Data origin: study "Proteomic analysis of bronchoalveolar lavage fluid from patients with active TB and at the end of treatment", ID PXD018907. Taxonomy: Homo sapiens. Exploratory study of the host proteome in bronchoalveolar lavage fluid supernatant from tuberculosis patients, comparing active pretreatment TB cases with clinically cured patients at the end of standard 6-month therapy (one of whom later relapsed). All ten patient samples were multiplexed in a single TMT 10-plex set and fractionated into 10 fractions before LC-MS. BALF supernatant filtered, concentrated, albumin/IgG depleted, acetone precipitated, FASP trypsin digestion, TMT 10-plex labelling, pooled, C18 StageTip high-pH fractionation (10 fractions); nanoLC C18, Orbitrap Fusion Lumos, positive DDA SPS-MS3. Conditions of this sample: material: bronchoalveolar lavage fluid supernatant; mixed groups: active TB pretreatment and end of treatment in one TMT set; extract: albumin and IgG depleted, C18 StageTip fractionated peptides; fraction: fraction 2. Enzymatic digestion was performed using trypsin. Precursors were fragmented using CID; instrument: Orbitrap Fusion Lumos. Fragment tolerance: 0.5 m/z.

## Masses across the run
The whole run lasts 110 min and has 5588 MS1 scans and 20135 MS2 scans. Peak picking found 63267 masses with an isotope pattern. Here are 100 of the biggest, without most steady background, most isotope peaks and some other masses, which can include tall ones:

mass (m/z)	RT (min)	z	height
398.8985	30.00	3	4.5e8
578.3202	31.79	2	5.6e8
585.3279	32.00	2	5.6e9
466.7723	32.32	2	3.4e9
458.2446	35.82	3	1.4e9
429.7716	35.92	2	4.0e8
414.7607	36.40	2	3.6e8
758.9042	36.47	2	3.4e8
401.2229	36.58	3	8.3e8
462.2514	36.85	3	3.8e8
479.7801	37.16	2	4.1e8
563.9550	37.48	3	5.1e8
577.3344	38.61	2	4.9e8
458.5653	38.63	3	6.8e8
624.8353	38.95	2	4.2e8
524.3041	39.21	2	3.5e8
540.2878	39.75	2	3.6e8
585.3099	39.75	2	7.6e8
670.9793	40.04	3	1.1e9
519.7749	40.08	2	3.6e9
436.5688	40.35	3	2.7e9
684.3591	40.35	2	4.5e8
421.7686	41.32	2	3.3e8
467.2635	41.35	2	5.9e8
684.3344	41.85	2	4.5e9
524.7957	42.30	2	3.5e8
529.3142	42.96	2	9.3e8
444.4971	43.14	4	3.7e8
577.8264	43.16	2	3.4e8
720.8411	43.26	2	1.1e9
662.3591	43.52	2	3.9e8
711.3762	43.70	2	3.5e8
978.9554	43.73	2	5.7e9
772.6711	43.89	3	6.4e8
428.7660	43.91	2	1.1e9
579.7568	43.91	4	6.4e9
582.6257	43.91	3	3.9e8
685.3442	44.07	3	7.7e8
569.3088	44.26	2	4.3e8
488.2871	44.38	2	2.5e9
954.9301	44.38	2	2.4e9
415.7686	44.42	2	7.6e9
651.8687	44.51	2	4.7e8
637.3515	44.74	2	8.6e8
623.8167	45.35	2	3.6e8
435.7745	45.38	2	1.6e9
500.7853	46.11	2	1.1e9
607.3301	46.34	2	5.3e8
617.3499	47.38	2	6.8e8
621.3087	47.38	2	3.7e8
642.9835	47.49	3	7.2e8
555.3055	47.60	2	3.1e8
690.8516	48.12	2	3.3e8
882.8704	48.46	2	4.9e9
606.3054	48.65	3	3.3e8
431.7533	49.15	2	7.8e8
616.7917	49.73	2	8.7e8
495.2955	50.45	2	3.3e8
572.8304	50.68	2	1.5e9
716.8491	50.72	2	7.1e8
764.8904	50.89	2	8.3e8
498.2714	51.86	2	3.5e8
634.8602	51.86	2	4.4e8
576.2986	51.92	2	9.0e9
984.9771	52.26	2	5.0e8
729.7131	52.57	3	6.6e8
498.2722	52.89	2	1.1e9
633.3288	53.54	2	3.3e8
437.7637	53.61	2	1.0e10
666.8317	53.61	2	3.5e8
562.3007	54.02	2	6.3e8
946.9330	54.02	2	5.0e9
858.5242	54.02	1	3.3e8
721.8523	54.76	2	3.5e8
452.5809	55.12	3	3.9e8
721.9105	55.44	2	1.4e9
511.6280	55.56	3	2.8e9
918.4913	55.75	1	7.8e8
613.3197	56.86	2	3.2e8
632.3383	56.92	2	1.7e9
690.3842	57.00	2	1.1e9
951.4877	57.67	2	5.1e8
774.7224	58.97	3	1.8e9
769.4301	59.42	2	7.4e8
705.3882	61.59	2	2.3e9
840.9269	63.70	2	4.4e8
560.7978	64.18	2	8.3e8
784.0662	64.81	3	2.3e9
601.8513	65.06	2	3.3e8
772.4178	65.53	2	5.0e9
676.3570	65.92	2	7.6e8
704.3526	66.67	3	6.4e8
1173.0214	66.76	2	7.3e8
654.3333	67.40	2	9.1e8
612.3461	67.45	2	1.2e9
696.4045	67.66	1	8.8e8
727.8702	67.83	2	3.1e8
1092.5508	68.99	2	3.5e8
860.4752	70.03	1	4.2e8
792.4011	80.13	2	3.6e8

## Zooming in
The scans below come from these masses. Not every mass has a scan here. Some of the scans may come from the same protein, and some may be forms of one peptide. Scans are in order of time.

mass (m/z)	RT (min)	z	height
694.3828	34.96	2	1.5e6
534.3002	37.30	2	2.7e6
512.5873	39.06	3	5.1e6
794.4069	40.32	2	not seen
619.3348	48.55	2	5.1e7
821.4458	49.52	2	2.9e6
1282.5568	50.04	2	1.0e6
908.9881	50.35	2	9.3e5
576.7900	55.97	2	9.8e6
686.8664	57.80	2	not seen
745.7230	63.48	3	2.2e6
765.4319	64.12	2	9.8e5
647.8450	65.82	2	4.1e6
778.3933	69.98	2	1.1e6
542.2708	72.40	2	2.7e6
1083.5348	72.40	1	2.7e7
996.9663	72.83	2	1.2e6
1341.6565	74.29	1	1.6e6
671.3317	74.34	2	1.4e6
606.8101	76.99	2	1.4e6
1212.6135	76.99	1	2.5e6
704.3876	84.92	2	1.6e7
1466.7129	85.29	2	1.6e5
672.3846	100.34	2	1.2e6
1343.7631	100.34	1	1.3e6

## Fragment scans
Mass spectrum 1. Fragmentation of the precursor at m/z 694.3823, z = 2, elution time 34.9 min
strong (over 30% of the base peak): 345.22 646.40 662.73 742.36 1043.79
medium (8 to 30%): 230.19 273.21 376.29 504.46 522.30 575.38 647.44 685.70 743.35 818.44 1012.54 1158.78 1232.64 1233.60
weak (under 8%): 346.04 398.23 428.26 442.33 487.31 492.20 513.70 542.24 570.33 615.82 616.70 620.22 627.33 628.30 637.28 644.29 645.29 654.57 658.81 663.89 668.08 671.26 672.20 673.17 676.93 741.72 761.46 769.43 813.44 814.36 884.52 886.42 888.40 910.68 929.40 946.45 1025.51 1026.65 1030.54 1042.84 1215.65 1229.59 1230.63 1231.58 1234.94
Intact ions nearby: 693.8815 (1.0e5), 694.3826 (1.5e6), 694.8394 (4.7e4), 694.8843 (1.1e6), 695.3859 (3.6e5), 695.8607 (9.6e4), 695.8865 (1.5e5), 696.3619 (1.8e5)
Peak labels: [(345.22, "b1"), (376.29, "y1"), (504.46, "y2"), (522.30, "y8²⁺"), (542.24, "a3"), (570.33, "b3"), (575.38, "y3"), (627.33, "b4"), (628.30, "b4 13C"), (646.40, "y4"), (647.44, "y4 13C"), (685.70, "parent-H2O²⁺"), (742.36, "b5"), (743.35, "b5 13C"), (761.46, "y5"), (813.44, "b6"), (814.36, "b6 13C"), (818.44, "y6"), (884.52, "b7"), (1012.54, "b8"), (1025.51, "y8-H2O"), (1043.79, "y8")]
ID: [+229.1629]-DPQGDAAQK[+229.1629] (confidence 99%)

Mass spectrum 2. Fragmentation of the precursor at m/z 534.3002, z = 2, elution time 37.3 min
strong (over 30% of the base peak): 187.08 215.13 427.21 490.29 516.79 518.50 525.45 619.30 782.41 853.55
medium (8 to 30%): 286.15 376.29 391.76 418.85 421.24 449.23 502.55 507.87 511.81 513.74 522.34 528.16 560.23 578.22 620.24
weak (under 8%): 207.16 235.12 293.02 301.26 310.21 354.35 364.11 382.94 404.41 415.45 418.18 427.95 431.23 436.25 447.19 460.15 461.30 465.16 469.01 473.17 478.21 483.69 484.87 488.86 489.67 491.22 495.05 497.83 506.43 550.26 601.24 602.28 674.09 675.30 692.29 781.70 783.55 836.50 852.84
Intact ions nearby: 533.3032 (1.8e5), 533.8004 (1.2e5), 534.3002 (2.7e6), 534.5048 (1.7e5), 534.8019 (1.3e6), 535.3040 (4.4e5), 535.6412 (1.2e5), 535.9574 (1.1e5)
Peak labels: [(187.08, "a2"), (215.13, "b2"), (286.15, "b3"), (376.29, "y1"), (391.76, "y4²⁺"), (421.24, "a4"), (427.21, "y5²⁺"), (431.23, "b4-H2O"), (449.23, "b4"), (490.29, "y2"), (491.22, "y2 13C"), (525.45, "parent-H2O²⁺"), (550.26, "a5"), (560.23, "b5-H2O"), (578.22, "b5"), (602.28, "y3-NH3"), (619.30, "y3"), (620.24, "y3 13C"), (692.29, "b6"), (782.41, "y4"), (783.55, "y4 13C"), (836.50, "y5-NH3"), (853.55, "y5")]
ID: TIAYENK[+229.1629] (confidence 99%)

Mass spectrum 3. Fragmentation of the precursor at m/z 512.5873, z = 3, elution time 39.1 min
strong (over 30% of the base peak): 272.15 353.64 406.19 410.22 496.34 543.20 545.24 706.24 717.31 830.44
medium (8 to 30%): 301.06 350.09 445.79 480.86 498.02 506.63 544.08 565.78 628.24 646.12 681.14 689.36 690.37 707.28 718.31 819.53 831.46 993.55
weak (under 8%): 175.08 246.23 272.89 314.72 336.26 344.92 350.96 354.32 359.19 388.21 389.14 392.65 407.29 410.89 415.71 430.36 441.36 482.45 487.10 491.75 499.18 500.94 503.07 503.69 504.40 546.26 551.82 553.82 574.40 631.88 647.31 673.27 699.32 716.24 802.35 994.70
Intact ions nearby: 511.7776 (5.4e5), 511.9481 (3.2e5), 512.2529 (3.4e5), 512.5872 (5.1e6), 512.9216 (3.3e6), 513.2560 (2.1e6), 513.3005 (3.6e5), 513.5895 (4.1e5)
Peak labels: [(175.08, "y1"), (246.23, "y2"), (272.15, "y4²⁺"), (301.06, "b1"), (350.09, "b5-H2O²⁺"), (353.64, "y5²⁺"), (359.19, "b5²⁺"), (388.21, "y3-H2O"), (389.14, "y3-NH3"), (406.19, "y3"), (407.29, "y3 13C"), (410.22, "y6²⁺"), (415.71, "b6²⁺"), (445.79, "y7²⁺"), (496.34, "y8²⁺"), (506.63, "parent-H2O³⁺"), (543.20, "y4"), (544.08, "y4 13C"), (545.24, "b3"), (546.26, "b3 13C"), (553.82, "y9²⁺"), (565.78, "b8²⁺"), (628.24, "b4-H2O"), (646.12, "b9²⁺ or b4"), (681.14, "b10²⁺"), (699.32, "b5-H2O"), (706.24, "y5"), (707.28, "y5 13C"), (717.31, "b5"), (718.31, "b5 13C"), (830.44, "b6"), (831.46, "b6 13C"), (993.55, "b7"), (994.70, "b7 13C")]
ID: [+229.1629]-AEDTALYHC[+57.0215]AR (confidence 99%)

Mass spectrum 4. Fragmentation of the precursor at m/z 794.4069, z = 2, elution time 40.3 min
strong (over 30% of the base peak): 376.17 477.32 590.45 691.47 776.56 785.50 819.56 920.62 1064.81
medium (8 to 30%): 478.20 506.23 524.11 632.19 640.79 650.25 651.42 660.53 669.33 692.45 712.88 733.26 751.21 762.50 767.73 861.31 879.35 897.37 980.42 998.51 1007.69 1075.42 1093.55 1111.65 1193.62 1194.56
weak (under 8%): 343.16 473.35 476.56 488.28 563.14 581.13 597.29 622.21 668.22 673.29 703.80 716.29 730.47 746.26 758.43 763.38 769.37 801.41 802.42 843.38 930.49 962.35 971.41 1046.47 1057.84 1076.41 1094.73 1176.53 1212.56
Peak labels: [(376.17, "y1"), (477.32, "y2"), (478.20, "y2 13C"), (506.23, "b5-H2O"), (524.11, "b5 or y8-H2O²⁺"), (563.14, "b6-H2O"), (581.13, "b6"), (590.45, "y3"), (597.29, "y9²⁺"), (640.79, "y10²⁺"), (650.25, "b7-H2O"), (660.53, "y11-H2O²⁺"), (668.22, "b7"), (669.33, "y11²⁺"), (691.47, "y4"), (692.45, "y4 13C"), (712.88, "y12²⁺"), (769.37, "b8"), (785.50, "parent-H2O²⁺"), (802.42, "y5-NH3"), (819.56, "y5"), (879.35, "b9-H2O"), (897.37, "b9"), (920.62, "y6"), (980.42, "b10-H2O"), (998.51, "b10"), (1007.69, "y7"), (1064.81, "y8"), (1093.55, "b11-H2O"), (1094.73, "b11-H2O 13C"), (1111.65, "b11"), (1193.62, "y9"), (1194.56, "b12-H2O"), (1212.56, "b12")]
ID: YSGSEGSTQTLTK[+229.1629] (confidence 99%)

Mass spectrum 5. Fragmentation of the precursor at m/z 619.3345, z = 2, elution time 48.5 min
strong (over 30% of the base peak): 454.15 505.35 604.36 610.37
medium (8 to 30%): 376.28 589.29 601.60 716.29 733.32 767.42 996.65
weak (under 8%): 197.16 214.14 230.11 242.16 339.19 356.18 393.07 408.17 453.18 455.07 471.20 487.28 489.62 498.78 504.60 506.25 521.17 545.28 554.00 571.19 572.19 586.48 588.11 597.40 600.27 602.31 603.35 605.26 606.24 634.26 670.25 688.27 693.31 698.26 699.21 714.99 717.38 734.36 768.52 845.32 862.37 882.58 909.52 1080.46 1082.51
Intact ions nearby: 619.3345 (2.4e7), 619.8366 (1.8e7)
Peak labels: [(214.14, "a2"), (242.16, "b2"), (339.19, "b3-NH3"), (376.28, "y1"), (453.18, "b4-H2O"), (454.15, "b4-NH3"), (455.07, "b4-NH3 13C"), (471.20, "b4"), (487.28, "y2-H2O"), (505.35, "y2"), (506.25, "y2 13C"), (586.48, "y3-H2O"), (604.36, "y3"), (605.26, "y3 13C"), (610.37, "parent-H2O²⁺"), (634.26, "b5"), (716.29, "b6-NH3"), (717.38, "b6-NH3 13C"), (733.32, "b6"), (734.36, "b6 13C"), (767.42, "y4"), (768.52, "y4 13C"), (845.32, "b7-NH3"), (862.37, "b7"), (882.58, "y5"), (996.65, "y6")]
ID: QINDYVEK[+229.1629] (confidence 99%)

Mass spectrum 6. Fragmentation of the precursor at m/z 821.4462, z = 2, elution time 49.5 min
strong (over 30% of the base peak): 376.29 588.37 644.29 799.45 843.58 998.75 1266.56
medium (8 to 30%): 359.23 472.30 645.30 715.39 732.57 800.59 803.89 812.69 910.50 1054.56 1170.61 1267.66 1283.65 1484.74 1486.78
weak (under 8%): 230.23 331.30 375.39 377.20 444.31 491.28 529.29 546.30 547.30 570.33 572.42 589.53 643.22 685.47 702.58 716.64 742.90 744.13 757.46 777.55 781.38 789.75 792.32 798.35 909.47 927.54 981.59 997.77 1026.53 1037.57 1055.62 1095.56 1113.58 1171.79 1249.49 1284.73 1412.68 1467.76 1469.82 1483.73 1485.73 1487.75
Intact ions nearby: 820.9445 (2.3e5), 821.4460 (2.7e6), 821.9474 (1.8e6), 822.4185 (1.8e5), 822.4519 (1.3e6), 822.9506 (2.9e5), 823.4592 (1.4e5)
Peak labels: [(331.30, "a1"), (359.23, "b1"), (376.29, "y1"), (377.20, "y1 13C"), (444.31, "a2"), (472.30, "b2"), (491.28, "y2"), (529.29, "b3"), (570.33, "y3-H2O"), (588.37, "y3"), (589.53, "y3 13C"), (644.29, "b4"), (645.30, "b4 13C"), (685.47, "y4-NH3"), (702.58, "y4"), (715.39, "b5"), (781.38, "y5-H2O"), (799.45, "y5"), (800.59, "y5 13C"), (812.69, "parent-H2O²⁺"), (843.58, "b6"), (909.47, "y6-H2O"), (910.50, "y6-NH3"), (927.54, "y6"), (981.59, "y7-NH3"), (998.75, "y7"), (1026.53, "a8"), (1037.57, "b8-NH3"), (1054.56, "b8"), (1055.62, "b8 13C"), (1095.56, "y8-H2O"), (1113.58, "y8"), (1170.61, "y9"), (1171.79, "y9 13C"), (1266.56, "b10"), (1267.66, "b10 13C"), (1283.65, "y10"), (1284.73, "y10 13C")]
ID: [+229.1629]-ELGDAQPNPDK[+229.1629] (confidence 99%)

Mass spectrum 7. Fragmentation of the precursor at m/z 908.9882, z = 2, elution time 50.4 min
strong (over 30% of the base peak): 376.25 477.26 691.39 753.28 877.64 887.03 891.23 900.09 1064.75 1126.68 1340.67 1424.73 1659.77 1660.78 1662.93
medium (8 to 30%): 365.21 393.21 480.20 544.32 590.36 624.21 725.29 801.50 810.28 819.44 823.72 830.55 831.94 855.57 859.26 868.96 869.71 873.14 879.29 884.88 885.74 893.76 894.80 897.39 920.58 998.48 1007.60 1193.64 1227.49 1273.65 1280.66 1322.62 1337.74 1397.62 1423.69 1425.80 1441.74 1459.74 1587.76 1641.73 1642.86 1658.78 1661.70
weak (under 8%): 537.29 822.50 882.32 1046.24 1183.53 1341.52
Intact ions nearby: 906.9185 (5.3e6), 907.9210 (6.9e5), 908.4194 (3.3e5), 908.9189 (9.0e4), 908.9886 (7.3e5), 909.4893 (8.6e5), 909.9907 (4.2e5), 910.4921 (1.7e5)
Against scan 4, this peptide measures about 229.16 Da heavier. The peaks in common include scan 4's y2, y3, y4, y5, y6, y7, y8 and y9. Shifted by that mass: scan 4's b6 to 810.28, b7 to 897.39, b8 to 998.48, b9 to 1126.68, b10 to 1227.49.
Peak labels: [(365.21, "a1"), (376.25, "y1"), (393.21, "b1"), (477.26, "y2"), (480.20, "b2"), (537.29, "b3"), (590.36, "y3"), (624.21, "b4"), (691.39, "y4"), (725.29, "a5"), (753.28, "b5"), (801.50, "y5-H2O"), (810.28, "b6"), (819.44, "y5"), (879.29, "b7-H2O"), (897.39, "b7"), (900.09, "parent-H2O²⁺"), (920.58, "y6"), (998.48, "b8"), (1007.60, "y7"), (1064.75, "y8"), (1126.68, "b9"), (1193.64, "y9"), (1227.49, "b10"), (1280.66, "y10"), (1322.62, "b11-H2O"), (1337.74, "y11"), (1340.67, "b11"), (1341.52, "b11 13C"), (1423.69, "b12-H2O"), (1424.73, "y12"), (1425.80, "y12 13C"), (1441.74, "b12")]
ID: [+229.1629]-YSGSEGSTQTLTK[+229.1629] (confidence 99%)

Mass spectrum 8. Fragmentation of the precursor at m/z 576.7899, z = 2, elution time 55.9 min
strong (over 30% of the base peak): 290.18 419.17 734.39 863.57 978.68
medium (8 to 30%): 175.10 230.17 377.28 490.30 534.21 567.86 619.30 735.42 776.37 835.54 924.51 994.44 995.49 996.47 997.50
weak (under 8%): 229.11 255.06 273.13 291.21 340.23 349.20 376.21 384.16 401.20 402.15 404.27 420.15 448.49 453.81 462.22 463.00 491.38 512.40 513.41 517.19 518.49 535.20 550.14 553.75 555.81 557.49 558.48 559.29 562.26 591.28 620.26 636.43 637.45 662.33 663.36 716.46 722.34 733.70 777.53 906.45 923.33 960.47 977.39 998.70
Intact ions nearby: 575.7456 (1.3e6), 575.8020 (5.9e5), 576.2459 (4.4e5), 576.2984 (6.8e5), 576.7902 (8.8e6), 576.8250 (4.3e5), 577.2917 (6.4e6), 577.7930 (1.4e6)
Peak labels: [(175.10, "y1"), (273.13, "y2-NH3"), (290.18, "y2"), (349.20, "a1"), (377.28, "b1"), (401.20, "y3-H2O"), (419.17, "y3"), (420.15, "y3 13C"), (462.22, "a2"), (490.30, "b2"), (491.38, "b2 13C"), (517.19, "y4-NH3"), (534.21, "y4"), (535.20, "y4 13C"), (567.86, "parent-H2O²⁺"), (591.28, "a3"), (619.30, "b3"), (620.26, "b3 13C"), (663.36, "y5"), (734.39, "b4"), (735.42, "b4 13C"), (776.37, "y6"), (777.53, "y6 13C"), (835.54, "a5"), (863.57, "b5")]
ID: [+229.1629]-FLEN[+0.9840]EDR (confidence 99%)

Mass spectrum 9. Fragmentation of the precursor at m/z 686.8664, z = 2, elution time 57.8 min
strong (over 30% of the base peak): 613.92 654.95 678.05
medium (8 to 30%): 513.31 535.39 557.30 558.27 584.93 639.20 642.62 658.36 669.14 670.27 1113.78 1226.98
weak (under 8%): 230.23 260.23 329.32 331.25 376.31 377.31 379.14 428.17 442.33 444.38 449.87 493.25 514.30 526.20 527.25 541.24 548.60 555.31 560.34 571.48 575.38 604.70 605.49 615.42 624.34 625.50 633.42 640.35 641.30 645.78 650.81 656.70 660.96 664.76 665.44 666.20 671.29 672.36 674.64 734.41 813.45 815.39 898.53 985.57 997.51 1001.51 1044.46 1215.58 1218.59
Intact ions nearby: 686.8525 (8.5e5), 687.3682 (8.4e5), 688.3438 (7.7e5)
Peak labels: [(260.23, "y2"), (331.25, "b1"), (444.38, "b2"), (541.24, "b3-NH3"), (558.27, "b3"), (658.36, "a4"), (678.05, "parent-H2O²⁺"), (815.39, "y7"), (898.53, "b6"), (985.57, "b7"), (1113.78, "b8"), (1226.98, "b9")]
ID: [+229.1629]-TLNQPDSQLQ (confidence 99%)

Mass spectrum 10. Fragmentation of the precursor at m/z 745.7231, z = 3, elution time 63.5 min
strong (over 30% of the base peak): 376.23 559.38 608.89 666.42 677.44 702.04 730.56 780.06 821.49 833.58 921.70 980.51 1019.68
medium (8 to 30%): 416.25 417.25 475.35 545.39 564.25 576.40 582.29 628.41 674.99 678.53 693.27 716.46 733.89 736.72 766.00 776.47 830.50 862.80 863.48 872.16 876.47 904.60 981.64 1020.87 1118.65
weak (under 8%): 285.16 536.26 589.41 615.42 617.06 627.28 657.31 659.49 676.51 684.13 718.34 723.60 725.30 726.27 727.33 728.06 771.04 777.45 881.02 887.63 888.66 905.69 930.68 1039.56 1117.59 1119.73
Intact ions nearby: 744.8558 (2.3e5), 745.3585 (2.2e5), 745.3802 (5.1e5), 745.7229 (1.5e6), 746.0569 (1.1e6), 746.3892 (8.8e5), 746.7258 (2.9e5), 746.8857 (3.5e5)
Peak labels: [(376.23, "y1"), (475.35, "y2"), (559.38, "b7²⁺"), (576.40, "y3"), (589.41, "b3"), (608.89, "b8²⁺"), (628.41, "y9²⁺"), (657.31, "b9-H2O²⁺"), (659.49, "y4-H2O"), (666.42, "b9²⁺"), (677.44, "y4"), (678.53, "y4 13C"), (702.04, "y10²⁺"), (718.34, "b4"), (730.56, "b10²⁺"), (771.04, "b11-H2O²⁺"), (776.47, "y5"), (777.45, "y5 13C"), (780.06, "b11²⁺"), (821.49, "b12-H2O²⁺"), (830.50, "b12²⁺"), (872.16, "b13-H2O²⁺"), (881.02, "b13²⁺"), (887.63, "y6-NH3"), (904.60, "y6"), (905.69, "y6 13C"), (930.68, "b14²⁺"), (980.51, "b6"), (981.64, "b6 13C"), (1019.68, "y7"), (1020.87, "y7 13C"), (1117.59, "b7"), (1118.65, "y8"), (1119.73, "y8 13C")]
ID: [+229.1629]-TEEEDFHVDQVTTVK[+229.1629] (confidence 99%)

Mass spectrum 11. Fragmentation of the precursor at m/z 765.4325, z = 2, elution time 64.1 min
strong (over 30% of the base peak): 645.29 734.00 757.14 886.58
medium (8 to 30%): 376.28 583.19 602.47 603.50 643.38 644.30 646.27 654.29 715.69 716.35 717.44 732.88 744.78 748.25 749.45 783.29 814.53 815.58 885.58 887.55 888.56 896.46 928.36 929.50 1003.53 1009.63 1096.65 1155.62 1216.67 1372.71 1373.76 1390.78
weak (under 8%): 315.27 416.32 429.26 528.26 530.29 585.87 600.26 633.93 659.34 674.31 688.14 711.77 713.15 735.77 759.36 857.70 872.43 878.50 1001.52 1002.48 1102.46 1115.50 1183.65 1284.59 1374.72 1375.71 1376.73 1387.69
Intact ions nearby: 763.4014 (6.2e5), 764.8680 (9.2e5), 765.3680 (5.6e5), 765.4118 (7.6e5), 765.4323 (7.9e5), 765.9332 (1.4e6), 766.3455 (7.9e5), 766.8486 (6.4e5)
Peak labels: [(376.28, "y1"), (530.29, "b3"), (602.47, "y3"), (645.29, "b4"), (716.35, "b5"), (717.44, "y4"), (814.53, "y5"), (885.58, "y6"), (928.36, "b7")]
ID: [+229.1629]-NGEDAPDLLK[+229.1629] (confidence 99%)

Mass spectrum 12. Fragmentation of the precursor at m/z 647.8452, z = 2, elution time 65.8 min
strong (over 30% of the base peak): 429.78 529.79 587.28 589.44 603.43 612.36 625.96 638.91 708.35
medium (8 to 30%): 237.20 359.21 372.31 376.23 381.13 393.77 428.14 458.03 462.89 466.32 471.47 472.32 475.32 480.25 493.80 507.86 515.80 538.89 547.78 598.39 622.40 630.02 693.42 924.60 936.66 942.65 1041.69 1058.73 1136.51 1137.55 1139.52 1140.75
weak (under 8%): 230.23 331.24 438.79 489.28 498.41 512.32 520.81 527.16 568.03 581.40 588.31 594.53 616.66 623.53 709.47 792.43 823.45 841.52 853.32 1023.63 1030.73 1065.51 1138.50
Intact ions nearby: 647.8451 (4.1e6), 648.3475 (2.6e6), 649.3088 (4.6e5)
Peak labels: [(237.20, "y2"), (331.24, "a1"), (359.21, "b1"), (372.31, "b4²⁺"), (429.78, "b5²⁺"), (472.32, "b2"), (480.25, "b6²⁺"), (529.79, "b7²⁺"), (587.28, "b3"), (588.31, "b3 13C"), (603.43, "b8²⁺"), (638.91, "parent-H2O²⁺"), (708.35, "y6"), (709.47, "y6 13C"), (823.45, "y7"), (841.52, "b5-NH3")]
ID: [+229.1629]-ELDRDTVFA (confidence 99%)

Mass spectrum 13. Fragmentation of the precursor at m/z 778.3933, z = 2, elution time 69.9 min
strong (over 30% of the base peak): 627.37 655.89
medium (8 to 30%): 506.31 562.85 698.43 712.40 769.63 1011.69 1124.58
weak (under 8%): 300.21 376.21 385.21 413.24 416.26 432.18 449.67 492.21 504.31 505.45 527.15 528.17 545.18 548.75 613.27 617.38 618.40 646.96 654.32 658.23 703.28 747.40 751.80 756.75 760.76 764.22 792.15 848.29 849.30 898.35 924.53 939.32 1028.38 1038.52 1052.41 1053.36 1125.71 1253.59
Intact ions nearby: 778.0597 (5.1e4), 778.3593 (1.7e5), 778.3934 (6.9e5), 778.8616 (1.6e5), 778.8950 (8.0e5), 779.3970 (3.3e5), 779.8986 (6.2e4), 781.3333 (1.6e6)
Peak labels: [(416.26, "b2"), (432.18, "y4"), (449.67, "b6²⁺"), (506.31, "b7²⁺"), (545.18, "y5"), (562.85, "b8²⁺"), (627.37, "b9²⁺"), (654.32, "b4"), (655.89, "b10²⁺"), (712.40, "b11²⁺"), (769.63, "parent-H2O²⁺"), (898.35, "b6"), (1124.58, "b8"), (1125.71, "b8 13C"), (1253.59, "b9")]
ID: [+229.1629]-ADTHDEILEGLN (confidence 99%)

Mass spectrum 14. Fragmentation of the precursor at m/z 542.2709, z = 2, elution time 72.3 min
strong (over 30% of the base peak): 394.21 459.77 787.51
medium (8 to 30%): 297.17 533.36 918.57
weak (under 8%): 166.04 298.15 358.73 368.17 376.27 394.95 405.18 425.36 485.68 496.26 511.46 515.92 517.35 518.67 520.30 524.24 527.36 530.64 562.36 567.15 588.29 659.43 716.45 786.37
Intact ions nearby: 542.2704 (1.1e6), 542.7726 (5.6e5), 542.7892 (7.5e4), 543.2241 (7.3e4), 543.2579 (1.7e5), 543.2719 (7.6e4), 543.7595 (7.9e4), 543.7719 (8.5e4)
Peak labels: [(166.04, "y1"), (297.17, "y2"), (368.17, "y3"), (425.36, "y4"), (496.26, "y5"), (517.35, "b3"), (533.36, "parent-H2O²⁺"), (588.29, "b4"), (659.43, "b5"), (716.45, "b6"), (787.51, "b7"), (918.57, "b8")]
ID: [+229.1629]-GTEAAGAMF (confidence 99%)

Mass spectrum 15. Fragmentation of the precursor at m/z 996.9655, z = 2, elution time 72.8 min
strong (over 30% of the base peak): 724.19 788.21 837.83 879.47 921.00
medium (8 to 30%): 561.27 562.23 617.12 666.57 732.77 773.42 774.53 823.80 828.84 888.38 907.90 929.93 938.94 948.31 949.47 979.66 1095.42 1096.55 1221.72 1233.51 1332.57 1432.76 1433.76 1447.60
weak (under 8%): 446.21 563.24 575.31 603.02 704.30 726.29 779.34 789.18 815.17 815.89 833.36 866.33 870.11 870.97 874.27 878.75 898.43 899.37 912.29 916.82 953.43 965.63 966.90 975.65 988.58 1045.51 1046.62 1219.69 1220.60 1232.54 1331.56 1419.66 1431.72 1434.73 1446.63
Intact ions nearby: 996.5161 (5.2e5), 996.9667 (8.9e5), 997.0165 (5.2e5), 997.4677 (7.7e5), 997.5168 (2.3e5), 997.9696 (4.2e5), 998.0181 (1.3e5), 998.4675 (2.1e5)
Peak labels: [(446.21, "b2"), (575.31, "b3"), (666.57, "b9²⁺"), (704.30, "b4"), (724.19, "b10²⁺"), (774.53, "y13²⁺"), (788.21, "b11²⁺"), (833.36, "b5"), (837.83, "b12²⁺"), (898.43, "y8"), (948.31, "b6"), (949.47, "b6 13C"), (1045.51, "y9"), (1095.42, "b7"), (1232.54, "b8"), (1331.56, "b9"), (1446.63, "b10")]
ID: [+229.1629]-DTEEEDFHVDQVTTV (confidence 99%)

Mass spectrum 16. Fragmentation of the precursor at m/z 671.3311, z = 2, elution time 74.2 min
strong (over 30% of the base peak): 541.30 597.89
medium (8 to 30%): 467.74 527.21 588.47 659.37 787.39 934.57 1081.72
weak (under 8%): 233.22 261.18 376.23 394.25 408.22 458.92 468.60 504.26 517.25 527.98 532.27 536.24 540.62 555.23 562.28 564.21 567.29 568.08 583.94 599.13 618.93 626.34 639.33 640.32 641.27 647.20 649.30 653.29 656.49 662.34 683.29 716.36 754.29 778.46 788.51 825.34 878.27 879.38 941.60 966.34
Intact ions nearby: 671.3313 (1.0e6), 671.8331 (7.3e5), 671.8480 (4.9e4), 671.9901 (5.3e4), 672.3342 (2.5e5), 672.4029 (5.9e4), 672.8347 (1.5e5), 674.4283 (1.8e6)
Against scan 14, the neutral mass is about 258.12 Da heavier. The peaks in common include that scan's b3, b4, b5, b6 and b7. Shifted by that mass: that scan's y2 to 555.23 (y4 here), y5 to 754.29 (y7 here).
Peak labels: [(261.18, "y2"), (408.22, "y3"), (517.25, "b3"), (555.23, "y4"), (588.47, "b4"), (659.37, "b5"), (662.34, "parent-H2O²⁺"), (716.36, "b6"), (754.29, "y7"), (787.39, "b7"), (788.51, "b7 13C"), (825.34, "y8"), (934.57, "b8"), (1081.72, "b9")]
ID: [+229.1629]-GTEAAGAM[+15.9949]FLE (confidence 99%)

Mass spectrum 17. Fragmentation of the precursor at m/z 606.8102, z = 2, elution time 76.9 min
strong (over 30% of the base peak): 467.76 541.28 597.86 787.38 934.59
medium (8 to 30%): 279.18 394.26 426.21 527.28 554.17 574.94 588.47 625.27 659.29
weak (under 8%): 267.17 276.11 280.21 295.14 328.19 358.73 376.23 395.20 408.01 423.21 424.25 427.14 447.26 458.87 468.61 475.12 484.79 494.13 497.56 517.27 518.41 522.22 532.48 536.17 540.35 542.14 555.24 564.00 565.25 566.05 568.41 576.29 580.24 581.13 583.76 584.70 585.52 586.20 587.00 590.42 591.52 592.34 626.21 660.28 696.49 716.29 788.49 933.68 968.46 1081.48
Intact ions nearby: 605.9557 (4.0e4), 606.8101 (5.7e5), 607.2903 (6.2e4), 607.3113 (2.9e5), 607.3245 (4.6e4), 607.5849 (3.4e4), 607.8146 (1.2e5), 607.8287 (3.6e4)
Compared with scan 16, the neutral mass is about 129.04 Da lighter. The peaks in common include that scan's b3, b4, b5, b6, b7, b8 and b9. Moved by the same mass: that scan's y3 to 279.18 (y2 here), y4 to 426.21 (y3 here), y7 to 625.27 (y6 here), y8 to 696.49 (y7 here).
Peak labels: [(279.18, "y2"), (426.21, "y3"), (427.14, "y3 13C"), (517.27, "b3"), (518.41, "b3 13C"), (554.17, "y5"), (555.24, "y5 13C"), (588.47, "b4"), (597.86, "parent-H2O²⁺"), (625.27, "y6"), (626.21, "y6 13C"), (659.29, "b5"), (660.28, "b5 13C"), (696.49, "y7"), (716.29, "b6"), (787.38, "b7"), (788.49, "b7 13C"), (934.59, "b8"), (1081.48, "b9")]
ID: [+229.1629]-GTEAAGAM[+15.9949]FL (confidence 99%)

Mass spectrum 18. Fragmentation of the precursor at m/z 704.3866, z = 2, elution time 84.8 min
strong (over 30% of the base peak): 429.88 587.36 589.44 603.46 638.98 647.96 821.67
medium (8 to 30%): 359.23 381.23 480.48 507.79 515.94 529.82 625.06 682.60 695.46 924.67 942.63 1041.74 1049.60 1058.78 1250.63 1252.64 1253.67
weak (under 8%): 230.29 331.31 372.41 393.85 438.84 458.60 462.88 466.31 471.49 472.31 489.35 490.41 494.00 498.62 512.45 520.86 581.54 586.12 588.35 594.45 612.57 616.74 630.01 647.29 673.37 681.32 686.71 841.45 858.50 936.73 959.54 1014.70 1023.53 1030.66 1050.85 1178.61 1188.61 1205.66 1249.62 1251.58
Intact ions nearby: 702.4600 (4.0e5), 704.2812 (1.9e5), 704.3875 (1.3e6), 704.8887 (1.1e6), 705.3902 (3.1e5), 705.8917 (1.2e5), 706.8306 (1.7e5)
Against scan 12, the neutral mass is about 113.08 Da heavier. Recurring here: that scan's b1, b2, b3, b5²⁺, b6²⁺, b7²⁺ and b8²⁺. Moved by the same mass: scan 12's y6 to 821.67 (y7 here).
Peak labels: [(331.31, "a1"), (359.23, "b1"), (429.88, "b5²⁺"), (472.31, "b2"), (480.48, "b6²⁺"), (529.82, "b7²⁺"), (587.36, "b3"), (588.35, "b3 13C"), (603.46, "b8²⁺"), (638.98, "b9²⁺"), (647.29, "y6-H2O"), (695.46, "parent-H2O²⁺"), (821.67, "y7"), (841.45, "b5-NH3"), (858.50, "b5"), (942.63, "b6-NH3"), (959.54, "b6"), (1030.66, "a7"), (1049.60, "y9"), (1058.78, "b7"), (1188.61, "b8-NH3"), (1205.66, "b8")]
ID: [+229.1629]-ELDRDTVFAL (confidence 99%)

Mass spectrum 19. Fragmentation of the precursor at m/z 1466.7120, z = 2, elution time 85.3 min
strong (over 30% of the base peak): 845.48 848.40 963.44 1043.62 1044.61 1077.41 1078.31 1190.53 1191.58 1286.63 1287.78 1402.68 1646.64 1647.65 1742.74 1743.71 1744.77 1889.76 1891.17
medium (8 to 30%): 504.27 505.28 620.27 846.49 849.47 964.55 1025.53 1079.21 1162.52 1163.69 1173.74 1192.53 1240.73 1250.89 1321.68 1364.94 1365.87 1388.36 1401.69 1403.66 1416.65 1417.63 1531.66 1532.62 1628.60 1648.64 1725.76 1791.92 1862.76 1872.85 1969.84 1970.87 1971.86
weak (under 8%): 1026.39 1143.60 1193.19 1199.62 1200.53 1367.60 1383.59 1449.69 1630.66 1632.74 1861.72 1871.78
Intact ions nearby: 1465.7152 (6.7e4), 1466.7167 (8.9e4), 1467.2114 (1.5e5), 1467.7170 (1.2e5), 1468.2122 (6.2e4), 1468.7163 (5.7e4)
Peak labels: [(504.27, "y3"), (505.28, "y3 13C"), (620.27, "b3"), (845.48, "y6"), (846.49, "y6 13C"), (848.40, "b5"), (849.47, "b5 13C"), (963.44, "b6"), (964.55, "b6 13C"), (1025.53, "y8-H2O"), (1043.62, "y8"), (1044.61, "y8 13C"), (1077.41, "b7"), (1162.52, "a8"), (1190.53, "b8"), (1199.62, "y10"), (1286.63, "y11"), (1287.78, "y22²⁺ or b9"), (1383.59, "y12-H2O"), (1401.69, "y12"), (1416.65, "b10"), (1531.66, "b11"), (1532.62, "b11 13C"), (1628.60, "b12-H2O or y14-NH3"), (1646.64, "b12"), (1725.76, "y15-NH3"), (1742.74, "y15"), (1861.72, "a15"), (1871.78, "b15-H2O"), (1872.85, "b15-NH3"), (1889.76, "b15"), (1969.84, "y17 or b16-NH3")]
ID: [+229.1629]-EFNLDDNIPEDDSGVPTPEDAGK[+229.1629] (confidence 99%)

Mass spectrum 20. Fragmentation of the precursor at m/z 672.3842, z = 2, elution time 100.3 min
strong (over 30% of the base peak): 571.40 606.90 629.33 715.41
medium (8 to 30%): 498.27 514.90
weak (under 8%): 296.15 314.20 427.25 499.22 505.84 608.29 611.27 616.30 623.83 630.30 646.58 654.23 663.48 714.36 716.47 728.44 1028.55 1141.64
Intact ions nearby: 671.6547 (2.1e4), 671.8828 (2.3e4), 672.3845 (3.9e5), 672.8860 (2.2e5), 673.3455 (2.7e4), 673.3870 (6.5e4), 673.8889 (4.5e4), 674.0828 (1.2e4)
Peak labels: [(427.25, "y4-H2O"), (611.27, "y6-H2O"), (616.30, "b4"), (629.33, "y6"), (630.30, "y6 13C"), (715.41, "b5"), (716.47, "b5 13C"), (728.44, "y7"), (1028.55, "b8"), (1141.64, "b9")]
ID: [+229.1629]-SDLAVPSELAL (confidence 90%)

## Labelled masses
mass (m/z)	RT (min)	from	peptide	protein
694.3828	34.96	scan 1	[+229.1629]-DPQGDAAQK[+229.1629]	SERPINA1
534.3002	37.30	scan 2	TIAYENK[+229.1629]	LGALS3BP
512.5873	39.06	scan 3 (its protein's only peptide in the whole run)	[+229.1629]-AEDTALYHC[+57.0215]AR	IGHV3-20 (rests on one peptide)
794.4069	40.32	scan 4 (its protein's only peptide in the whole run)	YSGSEGSTQTLTK[+229.1629]	S100P (rests on one peptide)
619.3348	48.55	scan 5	QINDYVEK[+229.1629]	SERPINA1
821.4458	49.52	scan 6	[+229.1629]-ELGDAQPNPDK[+229.1629]	SLC34A2
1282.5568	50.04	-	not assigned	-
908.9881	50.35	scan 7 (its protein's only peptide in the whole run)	[+229.1629]-YSGSEGSTQTLTK[+229.1629]	S100P (rests on one peptide)
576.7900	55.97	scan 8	[+229.1629]-FLEN[+0.9840]EDR	SERPINA1
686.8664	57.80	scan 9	[+229.1629]-TLNQPDSQLQ	SERPINA1
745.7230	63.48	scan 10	[+229.1629]-TEEEDFHVDQVTTVK[+229.1629]	SERPINA1
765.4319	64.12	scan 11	[+229.1629]-NGEDAPDLLK[+229.1629]	SLC34A2
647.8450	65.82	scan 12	[+229.1629]-ELDRDTVFA	SERPINA1
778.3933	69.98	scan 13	[+229.1629]-ADTHDEILEGLN	SERPINA1
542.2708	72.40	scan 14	[+229.1629]-GTEAAGAMF	SERPINA1
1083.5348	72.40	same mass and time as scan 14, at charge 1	[+229.1629]-GTEAAGAMF	SERPINA1
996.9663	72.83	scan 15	[+229.1629]-DTEEEDFHVDQVTTV	SERPINA1
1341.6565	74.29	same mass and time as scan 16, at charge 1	[+229.1629]-GTEAAGAM[+15.9949]FLE	SERPINA1
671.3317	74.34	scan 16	[+229.1629]-GTEAAGAM[+15.9949]FLE	SERPINA1
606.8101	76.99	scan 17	[+229.1629]-GTEAAGAM[+15.9949]FL	SERPINA1
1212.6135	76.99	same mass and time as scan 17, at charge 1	[+229.1629]-GTEAAGAM[+15.9949]FL	SERPINA1
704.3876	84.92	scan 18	[+229.1629]-ELDRDTVFAL	SERPINA1
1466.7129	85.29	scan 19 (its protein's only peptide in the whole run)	[+229.1629]-EFNLDDNIPEDDSGVPTPEDAGK[+229.1629]	SASH3 (rests on one peptide)
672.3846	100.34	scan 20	[+229.1629]-SDLAVPSELAL	LGALS3BP
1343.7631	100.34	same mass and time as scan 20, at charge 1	[+229.1629]-SDLAVPSELAL	LGALS3BP

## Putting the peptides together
- Scans 1, 5, 8, 9, 10, 12, 13, 14, 15, 16, 17 and 18: 12 peptides of Alpha-1-antitrypsin (SERPINA1, P01009). These scans cover residues 26-34, 94-105, 126-135, 180-187, 199-208, 226-241, 299-305 and 368-378 of its 418 residues.
- Scans 2 and 20: 2 peptides of Galectin-3-binding protein (LGALS3BP, Q08380). These scans cover residues 311-321 and 515-521 of its 585 residues.
- Scans 6 and 11: 2 peptides of Sodium-dependent phosphate transport protein 2B (SLC34A2, O95436). These scans cover residues 6-16 and 256-265 of its 690 residues.